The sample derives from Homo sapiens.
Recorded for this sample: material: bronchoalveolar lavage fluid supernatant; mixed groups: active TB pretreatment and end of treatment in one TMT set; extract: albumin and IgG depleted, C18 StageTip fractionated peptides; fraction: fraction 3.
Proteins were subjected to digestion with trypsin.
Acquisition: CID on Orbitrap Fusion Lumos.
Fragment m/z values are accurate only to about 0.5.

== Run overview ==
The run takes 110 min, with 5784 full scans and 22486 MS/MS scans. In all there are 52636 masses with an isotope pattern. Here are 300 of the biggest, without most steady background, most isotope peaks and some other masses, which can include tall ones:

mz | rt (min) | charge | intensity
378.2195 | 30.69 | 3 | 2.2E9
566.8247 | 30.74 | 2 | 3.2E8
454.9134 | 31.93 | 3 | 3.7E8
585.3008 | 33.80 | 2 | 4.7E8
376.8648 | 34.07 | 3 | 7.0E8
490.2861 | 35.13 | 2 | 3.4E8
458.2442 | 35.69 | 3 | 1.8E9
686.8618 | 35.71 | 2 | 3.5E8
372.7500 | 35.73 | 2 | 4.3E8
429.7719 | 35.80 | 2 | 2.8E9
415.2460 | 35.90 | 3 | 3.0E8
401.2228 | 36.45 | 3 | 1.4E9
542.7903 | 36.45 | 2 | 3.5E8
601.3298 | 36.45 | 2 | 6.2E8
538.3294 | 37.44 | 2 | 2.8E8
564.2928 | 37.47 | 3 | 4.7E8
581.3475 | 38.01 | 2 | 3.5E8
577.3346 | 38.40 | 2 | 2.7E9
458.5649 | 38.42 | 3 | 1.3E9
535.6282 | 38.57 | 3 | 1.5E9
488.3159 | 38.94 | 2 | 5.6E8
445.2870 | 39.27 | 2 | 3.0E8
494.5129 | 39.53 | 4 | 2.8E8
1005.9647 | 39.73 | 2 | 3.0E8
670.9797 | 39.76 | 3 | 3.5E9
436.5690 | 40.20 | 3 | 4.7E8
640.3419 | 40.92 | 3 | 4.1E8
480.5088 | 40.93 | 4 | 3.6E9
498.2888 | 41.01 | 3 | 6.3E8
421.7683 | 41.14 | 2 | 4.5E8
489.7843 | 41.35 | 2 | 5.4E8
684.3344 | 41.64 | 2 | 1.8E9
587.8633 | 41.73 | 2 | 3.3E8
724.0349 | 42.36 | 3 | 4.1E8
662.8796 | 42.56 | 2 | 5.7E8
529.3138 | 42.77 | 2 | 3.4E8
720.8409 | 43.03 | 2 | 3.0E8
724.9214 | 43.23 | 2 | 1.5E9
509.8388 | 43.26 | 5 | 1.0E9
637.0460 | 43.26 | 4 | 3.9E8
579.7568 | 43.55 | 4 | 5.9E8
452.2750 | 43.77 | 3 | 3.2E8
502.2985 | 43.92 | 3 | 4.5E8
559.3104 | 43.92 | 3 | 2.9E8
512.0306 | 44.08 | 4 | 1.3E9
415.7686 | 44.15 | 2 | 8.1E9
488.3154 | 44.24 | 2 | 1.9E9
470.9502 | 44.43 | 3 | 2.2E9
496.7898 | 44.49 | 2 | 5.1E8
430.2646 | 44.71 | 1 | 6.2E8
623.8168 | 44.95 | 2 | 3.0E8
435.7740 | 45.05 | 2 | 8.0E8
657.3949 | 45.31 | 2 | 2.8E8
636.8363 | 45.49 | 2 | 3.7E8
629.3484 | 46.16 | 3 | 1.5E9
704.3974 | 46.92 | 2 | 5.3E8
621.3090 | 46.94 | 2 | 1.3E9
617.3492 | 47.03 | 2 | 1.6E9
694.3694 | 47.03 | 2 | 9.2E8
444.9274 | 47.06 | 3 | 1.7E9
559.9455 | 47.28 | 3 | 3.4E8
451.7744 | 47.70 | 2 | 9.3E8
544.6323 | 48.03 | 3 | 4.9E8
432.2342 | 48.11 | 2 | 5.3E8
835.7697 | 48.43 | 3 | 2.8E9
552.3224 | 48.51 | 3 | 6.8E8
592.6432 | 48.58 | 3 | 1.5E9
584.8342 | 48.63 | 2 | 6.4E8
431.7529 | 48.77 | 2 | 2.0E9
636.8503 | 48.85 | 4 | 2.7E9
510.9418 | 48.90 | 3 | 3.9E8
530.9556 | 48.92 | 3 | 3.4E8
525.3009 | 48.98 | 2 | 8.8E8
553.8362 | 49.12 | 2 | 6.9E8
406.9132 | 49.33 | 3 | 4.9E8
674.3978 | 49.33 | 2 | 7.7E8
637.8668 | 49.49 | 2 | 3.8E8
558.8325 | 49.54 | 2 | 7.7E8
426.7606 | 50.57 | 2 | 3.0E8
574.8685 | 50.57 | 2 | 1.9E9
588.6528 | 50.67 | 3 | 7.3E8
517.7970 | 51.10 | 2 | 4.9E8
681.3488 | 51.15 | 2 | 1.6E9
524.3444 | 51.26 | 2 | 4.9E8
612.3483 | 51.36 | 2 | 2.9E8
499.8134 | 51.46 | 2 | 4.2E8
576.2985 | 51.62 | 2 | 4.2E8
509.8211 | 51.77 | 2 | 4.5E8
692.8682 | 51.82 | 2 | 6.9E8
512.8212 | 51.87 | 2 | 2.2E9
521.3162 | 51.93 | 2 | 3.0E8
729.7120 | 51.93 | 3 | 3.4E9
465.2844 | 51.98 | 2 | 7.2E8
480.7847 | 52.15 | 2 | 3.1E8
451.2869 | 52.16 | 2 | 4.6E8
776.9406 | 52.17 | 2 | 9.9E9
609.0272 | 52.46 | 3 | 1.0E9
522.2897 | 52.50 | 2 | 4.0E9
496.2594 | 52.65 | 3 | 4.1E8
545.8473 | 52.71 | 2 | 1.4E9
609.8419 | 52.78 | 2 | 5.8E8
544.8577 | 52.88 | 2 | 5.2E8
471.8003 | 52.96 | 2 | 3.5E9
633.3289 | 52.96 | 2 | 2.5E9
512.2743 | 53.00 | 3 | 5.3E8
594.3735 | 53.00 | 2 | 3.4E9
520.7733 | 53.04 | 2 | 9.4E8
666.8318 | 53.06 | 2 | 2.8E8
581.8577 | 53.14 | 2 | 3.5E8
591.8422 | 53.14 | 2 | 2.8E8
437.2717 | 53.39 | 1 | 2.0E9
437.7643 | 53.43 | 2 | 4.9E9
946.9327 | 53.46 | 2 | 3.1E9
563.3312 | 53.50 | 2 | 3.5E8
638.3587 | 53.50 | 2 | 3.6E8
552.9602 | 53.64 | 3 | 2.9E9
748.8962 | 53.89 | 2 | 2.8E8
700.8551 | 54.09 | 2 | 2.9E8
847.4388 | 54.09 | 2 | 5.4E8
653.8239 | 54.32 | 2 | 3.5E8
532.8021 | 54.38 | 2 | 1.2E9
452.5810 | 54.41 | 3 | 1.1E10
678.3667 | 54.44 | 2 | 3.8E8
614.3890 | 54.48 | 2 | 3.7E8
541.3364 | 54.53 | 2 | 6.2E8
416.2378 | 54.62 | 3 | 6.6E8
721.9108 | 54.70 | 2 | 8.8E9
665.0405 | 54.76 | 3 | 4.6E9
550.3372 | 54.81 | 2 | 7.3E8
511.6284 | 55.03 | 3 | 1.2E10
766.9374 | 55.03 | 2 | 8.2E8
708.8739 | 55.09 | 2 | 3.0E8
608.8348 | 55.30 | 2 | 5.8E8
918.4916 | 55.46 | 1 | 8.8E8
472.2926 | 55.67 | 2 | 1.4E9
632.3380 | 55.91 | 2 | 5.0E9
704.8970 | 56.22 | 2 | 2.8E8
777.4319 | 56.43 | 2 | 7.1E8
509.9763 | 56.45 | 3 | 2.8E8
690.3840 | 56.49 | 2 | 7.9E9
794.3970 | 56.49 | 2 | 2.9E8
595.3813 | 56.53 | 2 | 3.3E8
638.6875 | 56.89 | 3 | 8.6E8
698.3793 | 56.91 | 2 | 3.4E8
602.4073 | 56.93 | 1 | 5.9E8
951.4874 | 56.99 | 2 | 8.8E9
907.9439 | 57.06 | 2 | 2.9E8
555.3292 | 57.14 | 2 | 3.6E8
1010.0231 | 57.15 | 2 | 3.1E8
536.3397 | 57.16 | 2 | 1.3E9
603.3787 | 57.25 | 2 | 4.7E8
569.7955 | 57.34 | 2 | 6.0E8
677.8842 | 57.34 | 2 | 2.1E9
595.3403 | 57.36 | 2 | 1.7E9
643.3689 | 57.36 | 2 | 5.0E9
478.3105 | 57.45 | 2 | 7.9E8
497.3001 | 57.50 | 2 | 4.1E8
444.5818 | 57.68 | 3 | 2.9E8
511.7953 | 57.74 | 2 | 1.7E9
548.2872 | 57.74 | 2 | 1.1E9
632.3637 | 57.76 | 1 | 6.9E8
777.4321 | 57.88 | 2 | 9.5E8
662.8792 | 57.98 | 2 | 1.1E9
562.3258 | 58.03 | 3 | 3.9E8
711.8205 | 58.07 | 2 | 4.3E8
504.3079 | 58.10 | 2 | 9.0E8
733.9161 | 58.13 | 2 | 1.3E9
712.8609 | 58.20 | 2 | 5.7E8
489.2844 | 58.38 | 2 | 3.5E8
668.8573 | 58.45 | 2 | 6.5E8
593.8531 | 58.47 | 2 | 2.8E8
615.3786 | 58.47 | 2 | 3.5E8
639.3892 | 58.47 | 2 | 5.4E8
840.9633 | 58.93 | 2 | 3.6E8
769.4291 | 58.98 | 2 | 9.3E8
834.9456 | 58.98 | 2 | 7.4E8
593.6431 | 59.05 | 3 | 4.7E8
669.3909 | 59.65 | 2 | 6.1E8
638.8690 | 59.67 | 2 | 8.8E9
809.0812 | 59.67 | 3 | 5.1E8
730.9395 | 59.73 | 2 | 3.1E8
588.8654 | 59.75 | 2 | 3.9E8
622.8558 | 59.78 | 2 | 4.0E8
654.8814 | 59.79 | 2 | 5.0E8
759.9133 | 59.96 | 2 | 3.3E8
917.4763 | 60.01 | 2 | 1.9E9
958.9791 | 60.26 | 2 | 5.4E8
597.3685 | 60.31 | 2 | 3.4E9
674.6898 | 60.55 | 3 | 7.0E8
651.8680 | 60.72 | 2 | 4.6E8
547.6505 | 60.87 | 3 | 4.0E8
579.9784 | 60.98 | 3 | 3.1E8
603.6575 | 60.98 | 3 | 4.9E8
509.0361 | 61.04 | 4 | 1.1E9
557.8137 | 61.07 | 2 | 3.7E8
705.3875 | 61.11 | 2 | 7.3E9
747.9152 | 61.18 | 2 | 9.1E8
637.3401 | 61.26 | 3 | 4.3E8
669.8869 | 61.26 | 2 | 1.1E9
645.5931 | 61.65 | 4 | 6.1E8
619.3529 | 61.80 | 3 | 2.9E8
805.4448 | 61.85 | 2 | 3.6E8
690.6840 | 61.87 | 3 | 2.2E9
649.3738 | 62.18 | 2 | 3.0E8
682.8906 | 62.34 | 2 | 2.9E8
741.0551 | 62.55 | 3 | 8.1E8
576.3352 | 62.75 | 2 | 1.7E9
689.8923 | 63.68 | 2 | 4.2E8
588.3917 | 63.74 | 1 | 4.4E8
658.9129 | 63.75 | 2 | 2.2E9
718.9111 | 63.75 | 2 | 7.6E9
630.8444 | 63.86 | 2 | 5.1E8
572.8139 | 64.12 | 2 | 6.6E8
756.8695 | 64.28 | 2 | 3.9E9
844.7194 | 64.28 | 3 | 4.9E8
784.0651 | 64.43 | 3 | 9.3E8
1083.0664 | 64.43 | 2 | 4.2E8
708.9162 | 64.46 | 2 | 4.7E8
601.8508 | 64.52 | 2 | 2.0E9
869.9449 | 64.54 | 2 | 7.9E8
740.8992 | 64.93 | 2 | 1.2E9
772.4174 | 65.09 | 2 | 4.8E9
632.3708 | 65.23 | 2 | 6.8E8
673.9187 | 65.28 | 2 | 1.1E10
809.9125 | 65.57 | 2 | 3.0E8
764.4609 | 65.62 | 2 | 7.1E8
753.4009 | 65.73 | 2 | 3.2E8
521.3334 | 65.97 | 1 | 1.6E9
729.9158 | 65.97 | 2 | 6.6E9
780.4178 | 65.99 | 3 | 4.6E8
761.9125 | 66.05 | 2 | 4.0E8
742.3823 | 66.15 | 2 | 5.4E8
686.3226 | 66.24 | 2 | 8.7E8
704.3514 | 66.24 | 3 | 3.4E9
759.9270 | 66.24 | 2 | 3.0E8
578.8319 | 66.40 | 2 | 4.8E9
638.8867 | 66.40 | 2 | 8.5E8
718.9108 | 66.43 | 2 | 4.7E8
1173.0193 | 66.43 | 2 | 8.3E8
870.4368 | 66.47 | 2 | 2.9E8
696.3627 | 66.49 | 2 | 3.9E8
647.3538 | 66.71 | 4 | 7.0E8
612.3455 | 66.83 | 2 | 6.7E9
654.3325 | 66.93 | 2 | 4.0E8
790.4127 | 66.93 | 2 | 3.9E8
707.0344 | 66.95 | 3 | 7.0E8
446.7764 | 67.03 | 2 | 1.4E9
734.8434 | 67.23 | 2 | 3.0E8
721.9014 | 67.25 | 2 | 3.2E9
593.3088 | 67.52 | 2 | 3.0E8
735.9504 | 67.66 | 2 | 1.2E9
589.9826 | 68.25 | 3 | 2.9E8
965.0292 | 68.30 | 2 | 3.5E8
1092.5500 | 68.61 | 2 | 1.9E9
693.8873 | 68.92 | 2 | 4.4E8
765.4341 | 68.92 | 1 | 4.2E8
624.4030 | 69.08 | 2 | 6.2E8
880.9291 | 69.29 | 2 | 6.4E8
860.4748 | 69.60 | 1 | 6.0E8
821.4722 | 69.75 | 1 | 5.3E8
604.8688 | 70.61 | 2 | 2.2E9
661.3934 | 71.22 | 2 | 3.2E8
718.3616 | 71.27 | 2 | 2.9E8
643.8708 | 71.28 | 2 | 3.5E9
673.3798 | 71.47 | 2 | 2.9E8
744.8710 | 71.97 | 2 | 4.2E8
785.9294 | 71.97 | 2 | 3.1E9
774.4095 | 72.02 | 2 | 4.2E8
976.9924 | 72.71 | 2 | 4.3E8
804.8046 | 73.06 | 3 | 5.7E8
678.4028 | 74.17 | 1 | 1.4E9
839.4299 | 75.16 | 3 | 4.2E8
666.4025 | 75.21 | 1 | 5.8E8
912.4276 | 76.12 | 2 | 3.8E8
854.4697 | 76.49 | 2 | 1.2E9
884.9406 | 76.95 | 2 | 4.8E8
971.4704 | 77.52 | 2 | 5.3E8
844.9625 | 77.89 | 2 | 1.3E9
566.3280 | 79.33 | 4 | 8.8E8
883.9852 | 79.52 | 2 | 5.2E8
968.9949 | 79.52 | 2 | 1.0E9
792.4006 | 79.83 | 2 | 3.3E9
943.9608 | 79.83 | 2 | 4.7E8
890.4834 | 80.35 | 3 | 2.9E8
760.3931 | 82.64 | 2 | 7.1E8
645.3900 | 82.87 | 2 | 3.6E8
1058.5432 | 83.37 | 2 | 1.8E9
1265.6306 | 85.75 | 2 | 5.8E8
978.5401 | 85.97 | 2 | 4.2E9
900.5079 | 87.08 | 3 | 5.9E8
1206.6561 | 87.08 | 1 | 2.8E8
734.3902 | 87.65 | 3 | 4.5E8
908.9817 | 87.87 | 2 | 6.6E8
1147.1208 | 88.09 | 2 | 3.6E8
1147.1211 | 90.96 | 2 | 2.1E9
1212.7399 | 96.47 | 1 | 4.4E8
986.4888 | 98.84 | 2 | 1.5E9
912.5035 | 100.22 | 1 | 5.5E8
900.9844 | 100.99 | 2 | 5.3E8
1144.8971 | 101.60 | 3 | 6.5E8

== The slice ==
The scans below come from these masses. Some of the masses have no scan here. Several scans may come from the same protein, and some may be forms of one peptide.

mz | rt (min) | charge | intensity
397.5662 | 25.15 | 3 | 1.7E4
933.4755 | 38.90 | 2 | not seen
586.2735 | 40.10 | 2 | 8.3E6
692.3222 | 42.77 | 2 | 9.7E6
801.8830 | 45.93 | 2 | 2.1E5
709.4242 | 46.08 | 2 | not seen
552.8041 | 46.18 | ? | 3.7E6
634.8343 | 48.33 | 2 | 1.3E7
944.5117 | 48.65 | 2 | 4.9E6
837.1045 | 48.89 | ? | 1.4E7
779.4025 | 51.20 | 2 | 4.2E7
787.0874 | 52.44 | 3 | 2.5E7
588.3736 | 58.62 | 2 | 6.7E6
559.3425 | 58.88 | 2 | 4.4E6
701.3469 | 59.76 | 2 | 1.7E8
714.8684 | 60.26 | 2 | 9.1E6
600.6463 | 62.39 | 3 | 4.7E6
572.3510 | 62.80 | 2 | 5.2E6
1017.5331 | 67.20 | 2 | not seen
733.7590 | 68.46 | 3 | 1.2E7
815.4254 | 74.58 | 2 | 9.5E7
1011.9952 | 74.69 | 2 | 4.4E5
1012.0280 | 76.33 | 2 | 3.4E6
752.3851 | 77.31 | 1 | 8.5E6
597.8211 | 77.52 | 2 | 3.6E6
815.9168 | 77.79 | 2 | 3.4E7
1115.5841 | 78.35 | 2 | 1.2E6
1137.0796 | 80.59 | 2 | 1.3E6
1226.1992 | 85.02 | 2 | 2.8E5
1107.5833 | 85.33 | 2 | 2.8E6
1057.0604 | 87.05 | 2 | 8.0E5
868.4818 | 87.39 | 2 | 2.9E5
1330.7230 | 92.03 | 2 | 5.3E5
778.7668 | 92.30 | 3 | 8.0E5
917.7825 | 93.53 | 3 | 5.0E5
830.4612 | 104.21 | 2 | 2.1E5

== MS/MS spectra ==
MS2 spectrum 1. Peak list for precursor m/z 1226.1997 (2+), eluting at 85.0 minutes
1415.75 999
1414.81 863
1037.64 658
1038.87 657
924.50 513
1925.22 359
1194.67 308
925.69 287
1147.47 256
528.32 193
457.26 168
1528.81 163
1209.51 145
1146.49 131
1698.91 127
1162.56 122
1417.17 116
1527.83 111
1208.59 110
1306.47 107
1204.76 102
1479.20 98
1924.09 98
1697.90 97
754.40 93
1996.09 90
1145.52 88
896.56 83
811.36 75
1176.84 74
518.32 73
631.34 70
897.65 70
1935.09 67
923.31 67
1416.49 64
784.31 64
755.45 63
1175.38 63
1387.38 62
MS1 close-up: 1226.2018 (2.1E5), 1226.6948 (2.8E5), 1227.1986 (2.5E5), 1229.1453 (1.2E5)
Assigned peaks: b2 = 457.26 | y3 = 518.32 | b3 = 528.32 | y4 = 631.34 | b5 = 754.40 | b6 = 811.36 | a7 = 896.56 | b7 = 924.50 | b7 M+1 = 925.69 | b8 = 1037.64 | y9 = 1145.52 | y12 = 1414.81 | y13 = 1527.83 | y15 = 1697.90 | y15 M+1 = 1698.91 | y17 = 1924.09
Sequence: (+229.16)-VQAPEGLIPATGQAEELAAK(+229.16)
Probability correct: 0.90
Protein: Glutamate-rich protein 3 (ERICH3, Q5RHP9)

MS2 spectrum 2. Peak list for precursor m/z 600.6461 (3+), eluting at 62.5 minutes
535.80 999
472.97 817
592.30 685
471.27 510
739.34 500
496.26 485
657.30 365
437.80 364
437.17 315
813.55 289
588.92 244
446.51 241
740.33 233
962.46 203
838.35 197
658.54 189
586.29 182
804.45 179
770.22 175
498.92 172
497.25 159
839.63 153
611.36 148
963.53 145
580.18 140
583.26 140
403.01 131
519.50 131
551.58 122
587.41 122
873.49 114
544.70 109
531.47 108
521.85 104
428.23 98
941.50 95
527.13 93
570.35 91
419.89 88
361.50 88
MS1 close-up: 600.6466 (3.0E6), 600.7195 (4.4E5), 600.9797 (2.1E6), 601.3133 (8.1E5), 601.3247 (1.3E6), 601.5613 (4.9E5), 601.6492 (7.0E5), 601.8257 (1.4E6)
Assigned peaks: y7++ = 419.89 | b7-H2O++ = 437.17 | b3 = 471.27 | b8-H2O++ = 472.97 | y4 = 496.26 | y4 M+1 = 497.25 | y9++ = 498.92 | b9++ = 531.47 | b4 = 586.29 | y5 = 611.36 | b5 = 657.30 | y6 = 739.34 | y6 M+1 = 740.33 | b6 = 804.45 | b14++ = 813.55 | y7 = 838.35 | b8 = 962.46 | b8 M+1 = 963.53
Sequence: (+229.16)-GALDAFSAVQDPHSR
Probability correct: 0.99
Protein: Neutrophil cytosol factor 2 (NCF2, P19878)

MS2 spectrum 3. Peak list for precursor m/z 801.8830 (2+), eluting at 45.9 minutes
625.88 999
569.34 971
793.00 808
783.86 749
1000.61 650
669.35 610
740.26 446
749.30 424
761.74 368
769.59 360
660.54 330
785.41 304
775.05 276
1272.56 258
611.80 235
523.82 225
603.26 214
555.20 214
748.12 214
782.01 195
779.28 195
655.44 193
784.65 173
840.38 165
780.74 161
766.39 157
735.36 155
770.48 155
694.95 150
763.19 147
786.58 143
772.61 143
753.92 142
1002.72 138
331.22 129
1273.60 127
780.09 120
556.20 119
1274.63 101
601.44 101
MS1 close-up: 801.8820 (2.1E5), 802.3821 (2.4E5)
Assigned peaks: b1 = 331.22 | b9++ = 569.34 | y5 = 603.26 | b10++ = 625.88 | b5 = 655.44 | b11++ = 669.35 | b12++ = 749.30 | y6 = 763.19 | b6 = 769.59 | b6 M+1 = 770.48 | parent-H2O++ = 793.00 | b7 = 840.38 | b8 = 1000.61 | y12 = 1272.56 | y12 M+1 = 1273.60
Sequence: (+229.16)-TPGAVNAC(+57.02)HLSC(+57.02)S
Probability correct: 0.99
Protein: Lysozyme C (LYZ, P61626)

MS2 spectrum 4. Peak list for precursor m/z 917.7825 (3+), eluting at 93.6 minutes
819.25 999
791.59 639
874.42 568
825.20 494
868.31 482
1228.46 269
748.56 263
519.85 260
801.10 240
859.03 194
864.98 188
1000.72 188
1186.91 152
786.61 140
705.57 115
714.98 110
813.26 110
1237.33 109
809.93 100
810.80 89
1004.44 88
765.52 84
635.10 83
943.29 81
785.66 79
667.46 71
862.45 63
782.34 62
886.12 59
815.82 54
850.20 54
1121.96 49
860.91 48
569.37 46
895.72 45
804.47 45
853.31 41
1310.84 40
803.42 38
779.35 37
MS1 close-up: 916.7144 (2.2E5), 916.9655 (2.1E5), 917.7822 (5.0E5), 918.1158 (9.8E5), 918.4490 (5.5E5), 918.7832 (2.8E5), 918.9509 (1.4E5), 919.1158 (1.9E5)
Assigned peaks: no ion series assigned
Sequence: no reliable match

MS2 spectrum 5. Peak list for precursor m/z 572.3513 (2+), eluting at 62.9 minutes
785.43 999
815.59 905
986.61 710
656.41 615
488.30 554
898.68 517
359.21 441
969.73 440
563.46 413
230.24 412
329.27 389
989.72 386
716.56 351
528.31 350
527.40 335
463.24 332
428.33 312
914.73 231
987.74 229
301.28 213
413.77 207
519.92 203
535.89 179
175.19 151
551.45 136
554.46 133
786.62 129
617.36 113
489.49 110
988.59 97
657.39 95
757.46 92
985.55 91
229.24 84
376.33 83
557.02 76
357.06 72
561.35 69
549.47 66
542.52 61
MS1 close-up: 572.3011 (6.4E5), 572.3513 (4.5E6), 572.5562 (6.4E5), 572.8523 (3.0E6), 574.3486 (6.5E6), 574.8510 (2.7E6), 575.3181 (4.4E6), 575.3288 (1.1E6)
Assigned peaks: y1 = 175.19 | y2-NH3 = 229.24 | a1 = 301.28 | b1 = 329.27 | y3 = 359.21 | b2 = 428.33 | y4 = 488.30 | y4 M+1 = 489.49 | b3 = 527.40 | parent-H2O++ = 563.46 | y5 = 617.36 | b4 = 656.41 | b4 M+1 = 657.39 | y6 = 716.56 | a5 = 757.46 | b5 = 785.43 | b5 M+1 = 786.62 | y7 = 815.59 | b6 = 898.68 | b7 = 969.73
Sequence: (+229.16)-VVVEELAR
Probability correct: 0.99
Protein: Glutamate-rich protein 3 (ERICH3, Q5RHP9)

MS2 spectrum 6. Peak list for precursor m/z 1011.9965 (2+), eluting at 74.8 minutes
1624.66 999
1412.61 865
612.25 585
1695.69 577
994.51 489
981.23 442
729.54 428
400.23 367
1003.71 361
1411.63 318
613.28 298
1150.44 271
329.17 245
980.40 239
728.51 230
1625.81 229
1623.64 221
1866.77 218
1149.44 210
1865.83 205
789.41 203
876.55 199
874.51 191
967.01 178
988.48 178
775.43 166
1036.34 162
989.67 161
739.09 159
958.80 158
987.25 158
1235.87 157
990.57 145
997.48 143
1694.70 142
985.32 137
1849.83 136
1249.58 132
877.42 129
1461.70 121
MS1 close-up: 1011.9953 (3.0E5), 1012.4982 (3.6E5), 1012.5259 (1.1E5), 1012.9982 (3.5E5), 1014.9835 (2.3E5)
Assigned peaks: b1 = 329.17 | b2 = 400.23 | b4 = 612.25 | b4 M+1 = 613.28 | b5 = 775.43 | y6 = 789.41 | b6 = 874.51 | y8 = 1036.34 | y9 = 1149.44 | y11 = 1411.63 | y13 = 1623.64 | y14 = 1694.70
Sequence: (+229.16)-VAPDYVLC(+57.02)SPEMQER
Probability correct: 0.99
Protein: Aldehyde dehydrogenase family 3 member B1 (ALDH3B1, P43353) (or a close relative)

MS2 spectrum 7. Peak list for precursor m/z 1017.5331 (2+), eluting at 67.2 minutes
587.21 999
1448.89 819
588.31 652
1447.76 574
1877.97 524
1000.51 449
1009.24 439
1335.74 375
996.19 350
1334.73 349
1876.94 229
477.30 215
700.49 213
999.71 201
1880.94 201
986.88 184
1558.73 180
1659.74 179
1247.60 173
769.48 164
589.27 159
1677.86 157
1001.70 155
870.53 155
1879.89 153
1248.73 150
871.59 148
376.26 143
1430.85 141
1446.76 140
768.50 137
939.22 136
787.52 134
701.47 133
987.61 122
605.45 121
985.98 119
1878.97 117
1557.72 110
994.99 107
Assigned peaks: y1 = 376.26 | y2 = 477.30 | b3 = 587.21 | y3 = 605.45 | b4 = 700.49 | y4 = 768.50 | b5-H2O = 769.48 | b5 = 787.52 | b6-H2O = 870.53 | b7-NH3 = 1000.51 | b7-NH3 M+1 = 1001.70 | b9-H2O = 1247.60 | b9-H2O M+1 = 1248.73 | y10 = 1446.76
Sequence: (+229.16)-QNDISTEFTYQTK(+229.16) isolated at M+1
Probability correct: 0.99
Protein: Ribokinase (RBKS, Q9H477)

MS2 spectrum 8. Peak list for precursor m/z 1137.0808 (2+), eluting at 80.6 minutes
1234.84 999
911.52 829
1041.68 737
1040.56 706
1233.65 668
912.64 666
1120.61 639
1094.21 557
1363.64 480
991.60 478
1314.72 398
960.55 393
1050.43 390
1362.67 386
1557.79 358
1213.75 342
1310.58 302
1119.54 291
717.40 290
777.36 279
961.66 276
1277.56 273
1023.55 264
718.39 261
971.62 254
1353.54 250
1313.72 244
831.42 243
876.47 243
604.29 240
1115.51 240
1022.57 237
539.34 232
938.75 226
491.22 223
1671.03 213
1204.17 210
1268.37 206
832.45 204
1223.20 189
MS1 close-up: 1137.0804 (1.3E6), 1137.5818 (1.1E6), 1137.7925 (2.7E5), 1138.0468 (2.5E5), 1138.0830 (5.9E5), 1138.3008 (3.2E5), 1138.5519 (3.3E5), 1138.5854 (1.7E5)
Assigned peaks: b2 = 491.22 | y2 = 539.34 | b3 = 604.29 | b4 = 717.40 | b5 = 831.42 | y5 = 911.52 | b6 = 960.55 | b6 M+1 = 961.66 | y6-H2O = 1022.57 | y6-NH3 = 1023.55 | y6 = 1040.56 | b9 = 1233.65 | y9 = 1313.72 | b10 = 1362.67
Sequence: (+229.16)-TC(+57.02)LLNETGDEPFQYK(+229.16)
Probability correct: 0.99
Protein: Glutamine synthetase (GLUL, P15104)

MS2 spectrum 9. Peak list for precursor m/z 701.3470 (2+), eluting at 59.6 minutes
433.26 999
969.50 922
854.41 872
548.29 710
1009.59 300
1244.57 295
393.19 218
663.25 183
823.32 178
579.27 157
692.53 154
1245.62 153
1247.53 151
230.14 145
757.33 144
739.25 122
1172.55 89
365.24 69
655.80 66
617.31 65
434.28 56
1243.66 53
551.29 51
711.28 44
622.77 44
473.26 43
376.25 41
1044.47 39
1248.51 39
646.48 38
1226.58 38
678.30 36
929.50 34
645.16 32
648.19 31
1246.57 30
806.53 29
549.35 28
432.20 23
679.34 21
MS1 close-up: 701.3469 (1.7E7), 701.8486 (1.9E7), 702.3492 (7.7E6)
Assigned peaks: a1 = 365.24 | y1 = 376.25 | b1 = 393.19 | y2 = 433.26 | y2 M+1 = 434.28 | y3 = 548.29 | y3 M+1 = 549.35 | a2 = 551.29 | b2 = 579.27 | y4 = 663.25 | parent-H2O++ = 692.53 | a3 = 711.28 | b3 = 739.25 | y5 = 823.32 | b4 = 854.41 | b5 = 969.50 | y6 = 1009.59
Sequence: (+229.16)-YWC(+57.02)N(+0.98)DGK(+229.16)
Probability correct: 0.99
Protein: Lysozyme C (LYZ, P61626)

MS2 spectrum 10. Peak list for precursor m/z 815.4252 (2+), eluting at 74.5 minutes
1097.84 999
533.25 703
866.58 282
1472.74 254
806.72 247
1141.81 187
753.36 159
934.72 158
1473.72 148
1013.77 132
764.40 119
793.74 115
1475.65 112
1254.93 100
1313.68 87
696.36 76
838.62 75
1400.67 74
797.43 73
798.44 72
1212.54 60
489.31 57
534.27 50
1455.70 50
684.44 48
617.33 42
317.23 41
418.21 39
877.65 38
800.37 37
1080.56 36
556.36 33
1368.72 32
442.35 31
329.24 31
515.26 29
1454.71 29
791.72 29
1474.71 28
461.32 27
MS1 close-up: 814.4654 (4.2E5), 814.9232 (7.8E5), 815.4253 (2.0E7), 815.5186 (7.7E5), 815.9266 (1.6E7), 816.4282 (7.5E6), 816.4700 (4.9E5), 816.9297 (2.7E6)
Assigned peaks: b1 = 317.23 | b2 = 418.21 | y4 = 489.31 | b3-H2O = 515.26 | b3 = 533.25 | b3 M+1 = 534.27 | y5 = 617.33 | b4 = 696.36 | b5 = 753.36 | y6 = 764.40 | parent-H2O++ = 806.72 | a6 = 838.62 | b6 = 866.58 | y7 = 877.65 | y8 = 934.72 | b7 = 1013.77 | y9-NH3 = 1080.56 | y9 = 1097.84 | b8 = 1141.81 | y10 = 1212.54 | b9 = 1254.93 | y11 = 1313.68 | b10 = 1368.72 | b11 = 1455.70
Sequence: (+229.16)-STDYGIFQINSR
Probability correct: 0.99
Protein: Lysozyme C (LYZ, P61626)

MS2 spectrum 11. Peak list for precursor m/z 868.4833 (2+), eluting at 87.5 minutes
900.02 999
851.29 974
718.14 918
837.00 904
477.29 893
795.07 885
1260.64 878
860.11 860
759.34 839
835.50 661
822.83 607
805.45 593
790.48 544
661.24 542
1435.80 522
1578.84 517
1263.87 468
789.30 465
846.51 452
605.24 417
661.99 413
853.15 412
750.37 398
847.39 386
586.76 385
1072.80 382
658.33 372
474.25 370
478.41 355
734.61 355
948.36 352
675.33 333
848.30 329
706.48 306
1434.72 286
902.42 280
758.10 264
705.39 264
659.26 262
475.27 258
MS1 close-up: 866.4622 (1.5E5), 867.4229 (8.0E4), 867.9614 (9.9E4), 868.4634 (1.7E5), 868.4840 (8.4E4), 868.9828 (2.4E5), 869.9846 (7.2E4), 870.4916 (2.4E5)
Assigned peaks: b2 = 474.25 | y2 = 477.29 | y2 M+1 = 478.41 | b4 = 658.33 | y4 = 705.39 | b5 = 789.30 | b6 = 902.42
Sequence: (+229.16)-EDALMLELDTK(+229.16)
Probability correct: 0.90
Protein: Mucin-2 (MUC2, Q02817)

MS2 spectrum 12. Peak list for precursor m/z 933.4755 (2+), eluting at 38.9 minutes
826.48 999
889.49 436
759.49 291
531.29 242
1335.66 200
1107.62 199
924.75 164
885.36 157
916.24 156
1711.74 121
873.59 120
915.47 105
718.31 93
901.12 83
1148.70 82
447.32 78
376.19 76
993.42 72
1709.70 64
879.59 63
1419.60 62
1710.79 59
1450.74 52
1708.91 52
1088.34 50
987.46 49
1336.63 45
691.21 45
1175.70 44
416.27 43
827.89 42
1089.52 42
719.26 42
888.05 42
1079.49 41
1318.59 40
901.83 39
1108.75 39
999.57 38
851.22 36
Assigned peaks: y1 = 376.19 | b2 = 416.27 | y2 = 447.32 | b3 = 531.29 | b4 = 691.21 | y5 = 759.49 | y6 = 873.59 | b6 = 879.59 | parent-H2O++ = 924.75 | y7 = 987.46 | b7 = 993.42 | a8 = 1079.49 | b8 = 1107.62 | b8 M+1 = 1108.75 | y9 = 1175.70 | y10-NH3 = 1318.59 | y10 = 1335.66 | y10 M+1 = 1336.63 | b11 = 1419.60 | y11 = 1450.74
Sequence: (+229.16)-SVDC(+57.02)STNNPSQAK(+229.16)
Probability correct: 0.99
Protein: Clusterin (CLU, P10909)

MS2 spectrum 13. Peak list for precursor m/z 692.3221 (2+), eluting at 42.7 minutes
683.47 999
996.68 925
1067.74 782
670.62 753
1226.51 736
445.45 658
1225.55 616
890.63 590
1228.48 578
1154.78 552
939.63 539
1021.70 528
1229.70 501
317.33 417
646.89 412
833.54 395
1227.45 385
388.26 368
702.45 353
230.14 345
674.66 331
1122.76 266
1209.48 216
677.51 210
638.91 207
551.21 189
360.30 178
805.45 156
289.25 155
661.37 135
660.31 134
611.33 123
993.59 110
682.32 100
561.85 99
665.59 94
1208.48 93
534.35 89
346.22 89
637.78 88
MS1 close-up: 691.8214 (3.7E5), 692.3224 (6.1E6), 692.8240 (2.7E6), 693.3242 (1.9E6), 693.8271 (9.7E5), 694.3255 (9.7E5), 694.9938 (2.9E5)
Assigned peaks: a1 = 289.25 | b1 = 317.33 | y3-NH3 = 346.22 | a2 = 360.30 | b2 = 388.26 | b3 = 445.45 | y5-NH3 or y10++ = 534.35 | y5 = 551.21 | y6-NH3 = 665.59 | y6 = 682.32 | parent-H2O++ = 683.47 | b5 = 702.45 | b6 = 833.54 | b7 = 890.63 | y8 = 939.63 | a8 = 993.59 | y9 = 996.68 | b8 = 1021.70 | y10 = 1067.74 | b9 = 1122.76 | b10 = 1209.48
Sequence: (+229.16)-SAGPC(+57.02)MGMTSR
Probability correct: 0.99
Protein: Protein AMBP (AMBP, P02760)

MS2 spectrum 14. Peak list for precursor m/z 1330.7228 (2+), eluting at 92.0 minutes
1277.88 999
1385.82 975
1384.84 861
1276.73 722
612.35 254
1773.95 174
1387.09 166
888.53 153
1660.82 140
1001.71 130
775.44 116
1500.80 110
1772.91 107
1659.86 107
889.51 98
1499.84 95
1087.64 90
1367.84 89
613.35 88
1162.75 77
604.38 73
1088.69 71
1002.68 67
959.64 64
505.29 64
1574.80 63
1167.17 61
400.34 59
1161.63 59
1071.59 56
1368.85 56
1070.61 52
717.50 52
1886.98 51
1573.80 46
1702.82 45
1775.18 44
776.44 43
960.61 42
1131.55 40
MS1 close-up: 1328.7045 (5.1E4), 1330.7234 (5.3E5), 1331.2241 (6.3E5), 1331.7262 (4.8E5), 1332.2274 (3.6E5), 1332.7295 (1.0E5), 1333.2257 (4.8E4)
Assigned peaks: b2 = 400.34 | y2 = 505.29 | y3 = 604.38 | b4 = 612.35 | b4 M+1 = 613.35 | y4 = 717.50 | b5 = 775.44 | b5 M+1 = 776.44 | b6 = 888.53 | b6 M+1 = 889.51 | y6 = 959.64 | y6 M+1 = 960.61 | b7 = 1001.71 | b7 M+1 = 1002.68 | y7-NH3 = 1070.61 | y7 = 1087.64 | y7 M+1 = 1088.69 | y17++ = 1131.55 | b8 = 1161.63 | b9 = 1276.73 | y10-NH3 = 1367.84 | y10-NH3 M+1 = 1368.85 | y10 = 1384.84 | y11 = 1499.84 | y11 M+1 = 1500.80 | b12 = 1573.80 | y12 = 1659.86 | y13 = 1772.91
Sequence: (+229.16)-VAPDYILC(+57.02)DPSIQNQIVEK(+229.16)
Probability correct: 0.99
Protein: Aldehyde dehydrogenase, dimeric NADP-preferring (ALDH3A1, P30838)

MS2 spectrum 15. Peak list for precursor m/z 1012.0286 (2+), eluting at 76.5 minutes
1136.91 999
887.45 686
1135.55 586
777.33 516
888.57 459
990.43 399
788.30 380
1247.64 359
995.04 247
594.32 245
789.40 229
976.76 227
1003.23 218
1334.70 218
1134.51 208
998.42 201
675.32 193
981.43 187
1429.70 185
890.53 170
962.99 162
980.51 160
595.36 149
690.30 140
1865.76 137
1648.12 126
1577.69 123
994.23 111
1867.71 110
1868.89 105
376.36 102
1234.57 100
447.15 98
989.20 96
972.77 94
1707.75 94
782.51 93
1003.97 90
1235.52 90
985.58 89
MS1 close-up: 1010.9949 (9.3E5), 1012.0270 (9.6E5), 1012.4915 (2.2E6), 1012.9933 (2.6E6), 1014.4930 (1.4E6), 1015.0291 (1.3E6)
Assigned peaks: y1 = 376.36 | y3 = 594.32 | b4 = 675.32 | b5 = 788.30 | b5 M+1 = 789.40 | b6 = 887.45 | b6 M+1 = 888.57 | y8 = 1135.55 | y9 = 1234.57 | y9 M+1 = 1235.52
Sequence: (+229.16)-DSNELVPLSEDSMK(+229.16) isolated at M+1
Probability correct: 0.85
Protein: Neutrophil cytosol factor 2 (NCF2, P19878)

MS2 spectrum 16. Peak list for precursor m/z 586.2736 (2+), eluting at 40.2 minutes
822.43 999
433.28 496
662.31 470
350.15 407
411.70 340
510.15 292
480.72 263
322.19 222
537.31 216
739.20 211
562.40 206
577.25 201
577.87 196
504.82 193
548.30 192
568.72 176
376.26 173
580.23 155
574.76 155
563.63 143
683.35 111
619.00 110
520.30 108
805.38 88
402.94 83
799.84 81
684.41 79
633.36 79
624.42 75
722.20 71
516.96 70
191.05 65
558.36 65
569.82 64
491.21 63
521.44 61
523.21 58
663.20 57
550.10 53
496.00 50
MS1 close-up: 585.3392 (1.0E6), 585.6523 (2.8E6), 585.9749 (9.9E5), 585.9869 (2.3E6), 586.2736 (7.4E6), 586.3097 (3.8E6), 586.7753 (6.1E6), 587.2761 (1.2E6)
Compared with scan 9, this peptide measures about 230.15 Da lighter. The peaks in common include scan 9's y1, y2 and y3. Moved by the same mass: scan 9's b5 to 739.20.
Assigned peaks: a2 = 322.19 | b2 = 350.15 | y1 = 376.26 | y5++ = 411.70 | y2 = 433.28 | y6++ = 504.82 | b3 = 510.15 | y3 = 548.30 | parent-H2O++ = 577.25 | y4 = 662.31 | y4 M+1 = 663.20 | b5-NH3 = 722.20 | b5 = 739.20 | y5-NH3 = 805.38 | y5 = 822.43
Sequence: YWC(+57.02)NDGK(+229.16)
Probability correct: 0.99
Protein: Lysozyme C (LYZ, P61626)

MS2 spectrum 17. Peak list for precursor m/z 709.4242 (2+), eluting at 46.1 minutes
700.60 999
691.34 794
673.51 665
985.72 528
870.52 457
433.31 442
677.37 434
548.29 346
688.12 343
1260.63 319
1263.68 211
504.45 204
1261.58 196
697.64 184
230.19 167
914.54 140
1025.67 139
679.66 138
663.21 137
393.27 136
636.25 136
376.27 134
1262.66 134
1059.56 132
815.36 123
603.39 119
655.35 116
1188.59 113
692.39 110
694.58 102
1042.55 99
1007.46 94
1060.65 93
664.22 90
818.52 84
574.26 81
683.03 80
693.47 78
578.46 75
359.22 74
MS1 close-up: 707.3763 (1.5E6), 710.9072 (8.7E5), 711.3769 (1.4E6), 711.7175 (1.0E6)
Assigned peaks: y1 = 376.27 | y2 = 504.45 | b3 = 574.26 | y3 = 603.39 | parent-H2O++ = 700.60 | b5 = 815.36 | b6 = 914.54 | b7-NH3 = 1025.67 | b7 = 1042.55 | y7 = 1059.56 | y7 M+1 = 1060.65
Sequence: (+229.16)-ESQQLVQK(+229.16)
Probability correct: 0.99
Protein: Glutamate-rich protein 3 (ERICH3, Q5RHP9)

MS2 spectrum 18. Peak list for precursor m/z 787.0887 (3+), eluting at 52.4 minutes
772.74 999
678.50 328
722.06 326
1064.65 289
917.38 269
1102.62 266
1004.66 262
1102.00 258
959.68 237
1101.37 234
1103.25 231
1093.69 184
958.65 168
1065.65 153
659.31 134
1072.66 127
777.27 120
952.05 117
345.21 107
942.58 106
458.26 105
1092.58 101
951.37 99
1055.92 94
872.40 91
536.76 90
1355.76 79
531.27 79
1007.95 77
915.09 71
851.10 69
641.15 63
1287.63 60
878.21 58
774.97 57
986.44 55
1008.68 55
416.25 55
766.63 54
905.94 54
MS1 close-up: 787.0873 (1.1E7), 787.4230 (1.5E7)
Assigned peaks: no ion series assigned
Sequence: unassigned

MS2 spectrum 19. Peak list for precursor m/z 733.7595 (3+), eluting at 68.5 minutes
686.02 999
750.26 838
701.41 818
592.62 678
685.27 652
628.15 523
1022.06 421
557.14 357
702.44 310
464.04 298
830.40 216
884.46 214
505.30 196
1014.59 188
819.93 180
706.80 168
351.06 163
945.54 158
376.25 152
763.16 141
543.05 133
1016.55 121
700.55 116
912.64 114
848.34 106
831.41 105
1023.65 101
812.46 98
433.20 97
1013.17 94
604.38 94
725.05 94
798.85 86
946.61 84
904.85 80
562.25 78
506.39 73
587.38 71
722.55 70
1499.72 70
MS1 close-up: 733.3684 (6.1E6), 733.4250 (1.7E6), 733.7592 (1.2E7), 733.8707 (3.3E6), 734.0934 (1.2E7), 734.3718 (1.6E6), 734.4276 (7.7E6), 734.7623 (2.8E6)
Assigned peaks: b2++ or y4++ = 351.06 | y1 = 376.25 | b4++ = 464.04 | y2 = 505.30 | y2 M+1 = 506.39 | b5++ = 557.14 | b6++ = 592.62 | y3 = 604.38 | b7++ = 628.15 | b8++ = 685.27 | b2 = 700.55 | y4 = 701.41 | y4 M+1 = 702.44 | y11++ or b9++ = 750.26 | y5-H2O = 812.46 | y5 = 830.40 | y5 M+1 = 831.41 | b11++ = 848.34 | b12++ = 912.64 | y6 = 945.54 | y6 M+1 = 946.61 | y7 = 1016.55 | y11 = 1499.72
Sequence: (+229.16)-K(+229.16)LPEWAADEPVEK(+229.16)
Probability correct: 0.99
Protein: Aldehyde dehydrogenase, dimeric NADP-preferring (ALDH3A1, P30838)

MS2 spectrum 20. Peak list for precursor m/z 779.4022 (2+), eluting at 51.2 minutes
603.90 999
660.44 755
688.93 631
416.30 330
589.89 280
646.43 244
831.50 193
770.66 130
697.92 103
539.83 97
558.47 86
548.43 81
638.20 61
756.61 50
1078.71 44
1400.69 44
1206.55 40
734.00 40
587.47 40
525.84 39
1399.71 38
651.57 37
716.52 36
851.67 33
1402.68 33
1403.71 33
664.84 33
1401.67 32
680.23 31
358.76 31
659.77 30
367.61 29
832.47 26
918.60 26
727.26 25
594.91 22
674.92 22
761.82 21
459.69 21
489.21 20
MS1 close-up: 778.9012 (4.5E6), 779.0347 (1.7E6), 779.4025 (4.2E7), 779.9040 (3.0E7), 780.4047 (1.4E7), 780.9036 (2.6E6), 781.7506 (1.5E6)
Assigned peaks: b5++ = 539.83 | b1 = 587.47 | b6++ = 603.90 | b7++ = 660.44 | b8++ = 688.93 | b2 = 716.52 | y6 = 727.26 | parent-H2O++ = 770.66 | b3 = 831.50 | b3 M+1 = 832.47 | b4 = 918.60 | b5 = 1078.71 | b6 = 1206.55
Sequence: (+229.16)-K(+229.16)EDSC(+57.02)QLGY
Probability correct: 0.99
Protein: Protein AMBP (AMBP, P02760)

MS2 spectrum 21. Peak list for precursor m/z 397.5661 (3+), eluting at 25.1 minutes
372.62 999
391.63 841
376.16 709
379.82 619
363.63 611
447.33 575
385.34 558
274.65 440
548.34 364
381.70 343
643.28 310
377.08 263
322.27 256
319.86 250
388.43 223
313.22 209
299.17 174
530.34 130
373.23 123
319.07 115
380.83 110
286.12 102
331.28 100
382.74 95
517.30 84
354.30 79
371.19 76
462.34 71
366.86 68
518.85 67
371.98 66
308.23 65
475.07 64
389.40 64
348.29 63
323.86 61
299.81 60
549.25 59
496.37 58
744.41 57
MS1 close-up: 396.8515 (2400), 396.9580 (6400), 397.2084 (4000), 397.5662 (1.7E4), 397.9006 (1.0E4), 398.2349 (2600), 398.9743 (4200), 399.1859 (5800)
Assigned peaks: y3++ = 274.65 | b6-H2O++ = 313.22 | b6++ or y4-H2O++ = 322.27 | y4++ = 331.28 | b7++ = 372.62 | y1 = 376.16 | y5++ = 381.70 | parent-H2O+++ = 391.63 | y2 = 447.33 | b5 or y3-H2O = 530.34 | y3 = 548.34 | y3 M+1 = 549.25 | b6 = 643.28
Sequence: HHGPTITAK(+229.16)
Probability correct: 0.99
Protein: Protein AMBP (AMBP, P02760)

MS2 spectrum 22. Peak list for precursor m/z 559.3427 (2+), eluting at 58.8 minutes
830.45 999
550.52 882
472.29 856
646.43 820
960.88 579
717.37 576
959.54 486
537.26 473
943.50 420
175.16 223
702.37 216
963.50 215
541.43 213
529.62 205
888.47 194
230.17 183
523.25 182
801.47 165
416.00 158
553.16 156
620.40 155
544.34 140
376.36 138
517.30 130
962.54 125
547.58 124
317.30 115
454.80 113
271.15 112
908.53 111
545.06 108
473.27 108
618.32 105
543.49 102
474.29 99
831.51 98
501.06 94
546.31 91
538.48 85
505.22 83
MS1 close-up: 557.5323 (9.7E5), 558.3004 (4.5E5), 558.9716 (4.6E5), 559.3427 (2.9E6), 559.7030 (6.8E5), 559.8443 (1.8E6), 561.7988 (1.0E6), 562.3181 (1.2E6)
Assigned peaks: y1 = 175.16 | y2-NH3 = 271.15 | b1 = 317.30 | y4 = 472.29 | y4 M+1 = 473.27 | b3 = 517.30 | parent-H2O++ = 550.52 | a4 = 618.32 | b4 = 646.43 | y6 = 702.37 | b5 = 717.37 | y7 = 801.47 | b6 = 830.45 | b6 M+1 = 831.51 | b7 = 943.50
Sequence: (+229.16)-SVTEALIR
Probability correct: 0.99
Protein: Glutamine synthetase (GLUL, P15104)

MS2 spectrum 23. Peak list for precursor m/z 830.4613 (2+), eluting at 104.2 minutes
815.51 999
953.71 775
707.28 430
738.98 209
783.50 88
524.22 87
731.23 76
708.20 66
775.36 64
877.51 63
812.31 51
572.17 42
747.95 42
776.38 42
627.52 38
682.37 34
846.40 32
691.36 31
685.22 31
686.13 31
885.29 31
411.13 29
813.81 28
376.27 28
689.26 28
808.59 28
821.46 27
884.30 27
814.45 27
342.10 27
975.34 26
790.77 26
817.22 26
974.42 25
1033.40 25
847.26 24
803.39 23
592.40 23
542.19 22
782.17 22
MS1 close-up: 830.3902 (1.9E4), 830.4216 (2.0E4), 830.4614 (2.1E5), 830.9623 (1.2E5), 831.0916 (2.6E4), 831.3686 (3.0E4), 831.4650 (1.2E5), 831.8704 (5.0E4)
Assigned peaks: y5-H2O = 592.40 | b4 = 627.52 | y6 = 707.28 | y6 M+1 = 708.20 | b6 = 783.50 | y8 = 877.51 | b8 = 953.71
Sequence: (+229.16)-VVAQGVGIPEDSIF
Probability correct: 0.60
Protein: Protein AMBP (AMBP, P02760), if the peptide is right

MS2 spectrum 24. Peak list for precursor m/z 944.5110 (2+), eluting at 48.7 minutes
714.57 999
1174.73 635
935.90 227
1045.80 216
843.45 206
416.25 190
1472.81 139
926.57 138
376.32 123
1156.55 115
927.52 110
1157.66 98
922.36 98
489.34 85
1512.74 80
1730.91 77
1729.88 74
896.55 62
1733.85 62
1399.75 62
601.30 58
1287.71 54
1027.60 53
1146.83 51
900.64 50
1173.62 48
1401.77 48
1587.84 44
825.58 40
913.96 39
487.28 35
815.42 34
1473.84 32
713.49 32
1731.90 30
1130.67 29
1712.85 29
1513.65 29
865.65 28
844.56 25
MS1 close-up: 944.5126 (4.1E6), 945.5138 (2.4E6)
Assigned peaks: y1 = 376.32 | b2 = 416.25 | b3 = 487.28 | y2 = 489.34 | b4 = 601.30 | y4 = 714.57 | a6 = 815.42 | b6 or y5 = 843.45 | y6-H2O or b7-H2O = 926.57 | y7 = 1045.80 | b9-H2O = 1156.55 | b9-H2O M+1 = 1157.66 | y8 = 1173.62 | b9 = 1174.73 | y9 = 1287.71 | b11 = 1399.75 | y10 = 1401.77 | y11 = 1472.81 | y11 M+1 = 1473.84 | b12 = 1512.74 | b12 M+1 = 1513.65 | y12 = 1587.84
Sequence: (+229.16)-ADANNQTTEPQLK(+229.16)
Probability correct: 0.99
Protein: Neutrophil cytosol factor 2 (NCF2, P19878)

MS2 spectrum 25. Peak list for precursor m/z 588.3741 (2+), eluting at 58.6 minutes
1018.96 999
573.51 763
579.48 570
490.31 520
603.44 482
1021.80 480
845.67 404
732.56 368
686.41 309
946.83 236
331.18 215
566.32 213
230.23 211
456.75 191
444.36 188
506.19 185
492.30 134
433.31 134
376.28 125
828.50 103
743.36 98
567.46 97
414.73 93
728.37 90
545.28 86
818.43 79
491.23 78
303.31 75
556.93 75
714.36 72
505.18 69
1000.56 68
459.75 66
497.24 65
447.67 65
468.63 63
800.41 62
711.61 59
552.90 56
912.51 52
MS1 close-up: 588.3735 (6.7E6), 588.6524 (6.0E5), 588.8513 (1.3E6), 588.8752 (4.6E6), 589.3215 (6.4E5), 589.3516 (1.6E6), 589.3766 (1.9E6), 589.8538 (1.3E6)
Assigned peaks: a1 = 303.31 | b1 = 331.18 | y1 = 376.28 | y2 = 433.31 | b2 = 444.36 | y3 = 490.31 | y3 M+1 = 491.23 | a3 = 545.28 | b3 = 573.51 | parent-H2O++ = 579.48 | y4 = 603.44 | b4 = 686.41 | y5-H2O = 714.36 | y5 = 732.56 | b5 = 743.36 | b6 = 800.41 | y6-NH3 = 828.50 | y6 = 845.67
Sequence: (+229.16)-TLELGGK(+229.16)
Probability correct: 0.99
Protein: Aldehyde dehydrogenase, dimeric NADP-preferring (ALDH3A1, P30838) (or a close relative)

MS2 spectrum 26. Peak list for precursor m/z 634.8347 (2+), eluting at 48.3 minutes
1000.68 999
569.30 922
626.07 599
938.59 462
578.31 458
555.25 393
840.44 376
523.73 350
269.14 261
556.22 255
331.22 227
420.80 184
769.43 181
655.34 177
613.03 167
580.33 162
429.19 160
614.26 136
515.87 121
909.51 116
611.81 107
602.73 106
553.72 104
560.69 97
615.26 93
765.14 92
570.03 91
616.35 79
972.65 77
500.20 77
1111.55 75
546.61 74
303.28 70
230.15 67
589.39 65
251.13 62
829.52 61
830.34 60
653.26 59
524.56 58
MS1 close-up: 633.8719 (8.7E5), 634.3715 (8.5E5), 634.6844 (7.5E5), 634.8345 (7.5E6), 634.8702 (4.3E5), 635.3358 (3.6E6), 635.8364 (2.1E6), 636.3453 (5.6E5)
Against scan 3, the neutral mass is about 334.10 Da lighter. Recurring here: scan 3's b1, b5, b6, b7, b8 and b9++. Moved by the same mass: that scan's y5 to 269.14 (y2 here), y6 to 429.19 (y3 here), y12 to 938.59 (y9 here).
Assigned peaks: y2-H2O = 251.13 | y2 = 269.14 | a1 = 303.28 | b1 = 331.22 | y3 = 429.19 | y4 = 500.20 | b9++ = 569.30 | y5 = 614.26 | parent-H2O++ = 626.07 | b5 = 655.34 | b6 = 769.43 | b7 = 840.44 | y9 = 938.59 | a8 = 972.65 | b8 = 1000.68
Sequence: (+229.16)-TPGAVNAC(+57.02)HL
Probability correct: 0.99
Protein: Lysozyme C (LYZ, P61626)

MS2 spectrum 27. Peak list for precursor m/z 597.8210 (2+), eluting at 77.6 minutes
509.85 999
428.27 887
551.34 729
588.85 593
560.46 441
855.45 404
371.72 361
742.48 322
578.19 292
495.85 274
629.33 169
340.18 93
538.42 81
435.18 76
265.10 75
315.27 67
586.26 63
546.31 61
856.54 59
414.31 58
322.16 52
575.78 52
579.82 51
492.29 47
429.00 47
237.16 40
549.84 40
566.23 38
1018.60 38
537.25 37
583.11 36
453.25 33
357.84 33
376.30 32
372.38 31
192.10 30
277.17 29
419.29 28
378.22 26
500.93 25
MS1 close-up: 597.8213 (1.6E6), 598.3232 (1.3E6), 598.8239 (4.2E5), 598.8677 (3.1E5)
Assigned peaks: y3-H2O = 322.16 | y3 = 340.18 | b4++ = 371.72 | b5++ = 428.27 | y4-H2O = 435.18 | y4 = 453.25 | b2 = 492.29 | b6++ = 509.85 | b7++ = 560.46 | y5 = 566.23 | parent-H2O++ = 588.85 | b3 = 629.33 | b4 = 742.48 | b5 = 855.45 | b5 M+1 = 856.54 | b6 = 1018.60
Sequence: (+229.16)-FDHILYTG
Probability correct: 0.99
Protein: Aldehyde dehydrogenase, dimeric NADP-preferring (ALDH3A1, P30838)

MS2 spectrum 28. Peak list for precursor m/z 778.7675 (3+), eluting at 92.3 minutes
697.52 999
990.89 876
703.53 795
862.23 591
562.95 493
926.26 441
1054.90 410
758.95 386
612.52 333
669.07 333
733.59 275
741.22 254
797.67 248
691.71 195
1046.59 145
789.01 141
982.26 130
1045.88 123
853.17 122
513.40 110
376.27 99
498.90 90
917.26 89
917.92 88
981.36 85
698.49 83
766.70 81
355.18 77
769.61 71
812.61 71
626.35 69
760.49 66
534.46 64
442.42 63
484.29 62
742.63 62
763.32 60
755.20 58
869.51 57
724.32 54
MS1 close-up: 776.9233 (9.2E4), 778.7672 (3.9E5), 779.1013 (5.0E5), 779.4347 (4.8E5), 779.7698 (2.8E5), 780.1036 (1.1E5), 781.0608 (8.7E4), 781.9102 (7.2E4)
Assigned peaks: b3 = 355.18 | y1 = 376.27 | y6++ = 442.42 | b4 = 484.29 | y7++ = 498.90 | y2 = 513.40 | y8++ = 534.46 | y9++ = 562.95 | y10++ = 612.52 | y3 = 626.35 | y11++ = 669.07 | y17+++ = 703.53 | y12++ = 733.59 | y13++ or b15++ = 797.67 | y5 = 812.61 | y14-H2O++ = 853.17 | y14++ = 862.23 | b7 = 869.51 | y15-H2O++ = 917.26 | y15++ = 926.26 | y16++ = 990.89 | y17++ = 1054.90
Sequence: LIQEQEQELVGALAADLHK(+229.16)
Probability correct: 0.99
Protein: Aldehyde dehydrogenase, dimeric NADP-preferring (ALDH3A1, P30838)

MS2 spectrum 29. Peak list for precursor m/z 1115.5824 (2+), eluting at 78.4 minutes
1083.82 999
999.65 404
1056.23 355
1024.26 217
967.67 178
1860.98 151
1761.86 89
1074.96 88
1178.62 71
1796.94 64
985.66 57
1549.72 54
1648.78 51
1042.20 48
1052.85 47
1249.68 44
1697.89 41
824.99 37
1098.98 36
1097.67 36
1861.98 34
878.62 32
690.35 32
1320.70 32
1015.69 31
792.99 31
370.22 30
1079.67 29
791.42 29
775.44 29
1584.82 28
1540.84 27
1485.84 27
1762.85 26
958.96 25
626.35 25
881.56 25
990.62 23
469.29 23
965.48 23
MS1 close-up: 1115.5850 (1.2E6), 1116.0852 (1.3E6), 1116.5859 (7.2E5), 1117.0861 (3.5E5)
Assigned peaks: y3 = 370.22 | y4 = 469.29 | b4 = 690.35 | b5 = 791.42 | b6 = 878.62 | b7 = 965.48 | b18++ = 999.65 | b19++ = 1056.23 | b9 = 1079.67 | b10 = 1178.62 | b11 = 1249.68 | b12 = 1320.70 | y16 = 1540.84 | b14 = 1549.72 | b15 = 1648.78 | b16 = 1761.86 | b16 M+1 = 1762.85 | b17 = 1860.98 | b17 M+1 = 1861.98
Sequence: (+229.16)-M(+15.99)IAETSSGGVAANDVIVHIT
Probability correct: 0.99
Protein: Aldehyde dehydrogenase, dimeric NADP-preferring (ALDH3A1, P30838)

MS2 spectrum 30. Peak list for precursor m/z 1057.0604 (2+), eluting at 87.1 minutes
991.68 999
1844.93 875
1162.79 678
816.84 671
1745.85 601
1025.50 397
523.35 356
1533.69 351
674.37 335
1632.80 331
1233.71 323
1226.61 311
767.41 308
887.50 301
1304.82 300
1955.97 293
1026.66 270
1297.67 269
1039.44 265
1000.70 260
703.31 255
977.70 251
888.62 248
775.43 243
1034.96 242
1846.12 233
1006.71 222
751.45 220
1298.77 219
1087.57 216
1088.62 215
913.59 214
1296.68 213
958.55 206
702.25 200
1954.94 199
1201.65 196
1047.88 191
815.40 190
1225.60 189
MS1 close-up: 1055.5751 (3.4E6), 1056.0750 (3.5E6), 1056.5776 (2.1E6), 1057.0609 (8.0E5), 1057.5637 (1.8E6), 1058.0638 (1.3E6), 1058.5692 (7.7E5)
Assigned peaks: b4 = 674.37 | b5 = 775.43 | b18++ = 991.68 | parent-H2O++ = 1047.88 | b10 = 1162.79 | b11 = 1233.71 | b12 = 1304.82 | b14 = 1533.69 | b15 = 1632.80 | b16 = 1745.85 | b17 = 1844.93 | b17 M+1 = 1846.12
Sequence: (+229.16)-MIAETSSGGVAANDVIVHI
Probability correct: 0.99
Protein: Aldehyde dehydrogenase, dimeric NADP-preferring (ALDH3A1, P30838)

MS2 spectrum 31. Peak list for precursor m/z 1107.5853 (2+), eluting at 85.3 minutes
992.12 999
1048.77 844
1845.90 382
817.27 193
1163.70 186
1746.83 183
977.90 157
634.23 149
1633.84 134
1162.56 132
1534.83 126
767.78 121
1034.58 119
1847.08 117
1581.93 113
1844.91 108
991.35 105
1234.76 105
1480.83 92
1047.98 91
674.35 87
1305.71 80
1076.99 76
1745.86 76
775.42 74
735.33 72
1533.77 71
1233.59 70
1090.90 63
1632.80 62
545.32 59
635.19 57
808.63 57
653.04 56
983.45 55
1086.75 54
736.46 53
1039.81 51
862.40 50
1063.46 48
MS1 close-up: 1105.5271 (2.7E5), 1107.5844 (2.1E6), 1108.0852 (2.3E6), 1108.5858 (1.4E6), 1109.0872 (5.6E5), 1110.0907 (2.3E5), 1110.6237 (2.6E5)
Relative to scan 29, this peptide measures about 15.99 Da lighter. Moved by the same mass: that scan's b4 to 674.35, b5 to 775.42, b6 to 862.40, b9 to 1063.46, b10 to 1162.56.
Assigned peaks: b3 = 545.32 | b4 = 674.35 | b5 = 775.42 | b6 = 862.40 | y10-H2O = 1034.58 | b19++ = 1047.98 | b9 = 1063.46 | b10 = 1162.56 | b11 = 1233.59 | b14 = 1533.77 | b15 = 1632.80 | b16 = 1745.86 | b17 = 1844.91
Sequence: (+229.16)-MIAETSSGGVAANDVIVHIT
Probability correct: 0.99
Protein: Aldehyde dehydrogenase, dimeric NADP-preferring (ALDH3A1, P30838)

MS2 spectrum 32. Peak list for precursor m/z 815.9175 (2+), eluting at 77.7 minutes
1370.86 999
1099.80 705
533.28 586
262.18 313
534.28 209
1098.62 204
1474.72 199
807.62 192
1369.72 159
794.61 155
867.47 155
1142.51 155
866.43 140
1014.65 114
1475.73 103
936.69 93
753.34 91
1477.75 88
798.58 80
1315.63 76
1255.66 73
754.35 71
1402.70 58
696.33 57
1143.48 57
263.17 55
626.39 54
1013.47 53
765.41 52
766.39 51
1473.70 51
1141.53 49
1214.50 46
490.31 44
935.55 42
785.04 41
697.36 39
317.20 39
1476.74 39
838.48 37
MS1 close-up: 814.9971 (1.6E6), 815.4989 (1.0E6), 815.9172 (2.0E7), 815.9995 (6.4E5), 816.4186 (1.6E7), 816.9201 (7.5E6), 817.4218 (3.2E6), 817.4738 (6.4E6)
Against scan 10, the neutral mass is about 0.98 Da heavier. Shared peaks include that scan's b1, b3, b4, b5, b6, b7 and b8.
Assigned peaks: y2 = 262.18 | b1 = 317.20 | y4 = 490.31 | b3 = 533.28 | b3 M+1 = 534.28 | b4 = 696.33 | b5 = 753.34 | y6 = 765.41 | a6 = 838.48 | b6 = 866.43 | y8 = 935.55 | b7 = 1013.47 | y9 = 1098.62 | b8 = 1141.53 | b10 = 1369.72
Sequence: (+229.16)-STDYGIFQIN(+0.98)SR
Probability correct: 0.90
Alternatives: (+229.16)-STDYGIFQ(+0.98)INSR 0.10
The site of the modification is ambiguous.
Protein: Lysozyme C (LYZ, P61626)

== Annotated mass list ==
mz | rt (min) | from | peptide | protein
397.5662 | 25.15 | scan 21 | HHGPTITAK(+229.16) | AMBP
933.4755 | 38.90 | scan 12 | (+229.16)-SVDC(+57.02)STNNPSQAK(+229.16) | CLU
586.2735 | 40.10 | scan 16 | YWC(+57.02)NDGK(+229.16) | LYZ
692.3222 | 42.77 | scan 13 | (+229.16)-SAGPC(+57.02)MGMTSR | AMBP
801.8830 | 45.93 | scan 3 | (+229.16)-TPGAVNAC(+57.02)HLSC(+57.02)S | LYZ
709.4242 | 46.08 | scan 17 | (+229.16)-ESQQLVQK(+229.16) | ERICH3
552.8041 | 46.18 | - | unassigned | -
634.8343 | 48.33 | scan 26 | (+229.16)-TPGAVNAC(+57.02)HL | LYZ
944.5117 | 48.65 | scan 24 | (+229.16)-ADANNQTTEPQLK(+229.16) | NCF2
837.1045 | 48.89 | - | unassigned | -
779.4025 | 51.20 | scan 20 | (+229.16)-K(+229.16)EDSC(+57.02)QLGY | AMBP
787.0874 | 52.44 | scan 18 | unassigned | -
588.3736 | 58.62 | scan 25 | (+229.16)-TLELGGK(+229.16) | ALDH3A1 (or a close relative)
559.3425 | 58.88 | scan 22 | (+229.16)-SVTEALIR | GLUL
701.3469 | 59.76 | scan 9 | (+229.16)-YWC(+57.02)N(+0.98)DGK(+229.16) | LYZ
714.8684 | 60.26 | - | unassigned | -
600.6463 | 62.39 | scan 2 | (+229.16)-GALDAFSAVQDPHSR | NCF2
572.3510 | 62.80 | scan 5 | (+229.16)-VVVEELAR | ERICH3
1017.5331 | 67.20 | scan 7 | (+229.16)-QNDISTEFTYQTK(+229.16) isolated at M+1 | RBKS
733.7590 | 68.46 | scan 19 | (+229.16)-K(+229.16)LPEWAADEPVEK(+229.16) | ALDH3A1
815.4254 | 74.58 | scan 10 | (+229.16)-STDYGIFQINSR | LYZ
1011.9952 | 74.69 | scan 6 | (+229.16)-VAPDYVLC(+57.02)SPEMQER | ALDH3B1 (or a close relative)
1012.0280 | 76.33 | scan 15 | (+229.16)-DSNELVPLSEDSMK(+229.16) isolated at M+1 | NCF2
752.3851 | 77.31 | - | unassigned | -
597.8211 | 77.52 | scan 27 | (+229.16)-FDHILYTG | ALDH3A1
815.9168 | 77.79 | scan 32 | (+229.16)-STDYGIFQIN(+0.98)SR (site uncertain) | LYZ
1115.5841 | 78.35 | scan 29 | (+229.16)-M(+15.99)IAETSSGGVAANDVIVHIT | ALDH3A1
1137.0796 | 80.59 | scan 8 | (+229.16)-TC(+57.02)LLNETGDEPFQYK(+229.16) | GLUL
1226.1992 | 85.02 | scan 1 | (+229.16)-VQAPEGLIPATGQAEELAAK(+229.16) | ERICH3
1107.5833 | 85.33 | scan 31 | (+229.16)-MIAETSSGGVAANDVIVHIT | ALDH3A1
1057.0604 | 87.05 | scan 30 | (+229.16)-MIAETSSGGVAANDVIVHI | ALDH3A1
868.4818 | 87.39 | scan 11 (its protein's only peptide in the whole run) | (+229.16)-EDALMLELDTK(+229.16) | MUC2 (rests on one peptide)
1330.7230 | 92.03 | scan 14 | (+229.16)-VAPDYILC(+57.02)DPSIQNQIVEK(+229.16) | ALDH3A1
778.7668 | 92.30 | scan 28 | LIQEQEQELVGALAADLHK(+229.16) | ALDH3A1
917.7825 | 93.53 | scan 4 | unassigned | -
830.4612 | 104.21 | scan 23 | (+229.16)-VVAQGVGIPEDSIF (uncertain) | AMBP, if the peptide is right

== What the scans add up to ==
- Scans 1, 5 and 17: 3 peptides of Glutamate-rich protein 3 (ERICH3, Q5RHP9). These scans cover residues 758-765, 1227-1246 and 1403-1410 of its 1530 residues.
- Scans 2, 15 and 24: 3 peptides of Neutrophil cytosol factor 2 (NCF2, P19878). These scans cover residues 24-38, 398-411 and 445-457 of its 526 residues.
- Scans 3, 9, 10, 16, 26 and 32: 4 peptides of Lysozyme C (LYZ, P61626). These scans cover residues 69-100 of its 148 residues.
- Scans 8 and 22: 2 peptides of Glutamine synthetase (GLUL, P15104). These scans cover residues 350-372 of its 373 residues.
- Scans 13, 20 and 21: 3 peptides of Protein AMBP (AMBP, P02760). These scans cover residues 141-149 and 227-246 of its 352 residues. Scan 23 may belong here too.
- Scans 14, 19, 25, 27, 28, 29, 30 and 31: 7 peptides of Aldehyde dehydrogenase, dimeric NADP-preferring (ALDH3A1, P30838). These scans cover residues 36-54, 77-89, 181-188, 208-214, 245-263 and 377-396 of its 453 residues. 1 of the peptides could also come from a close relative.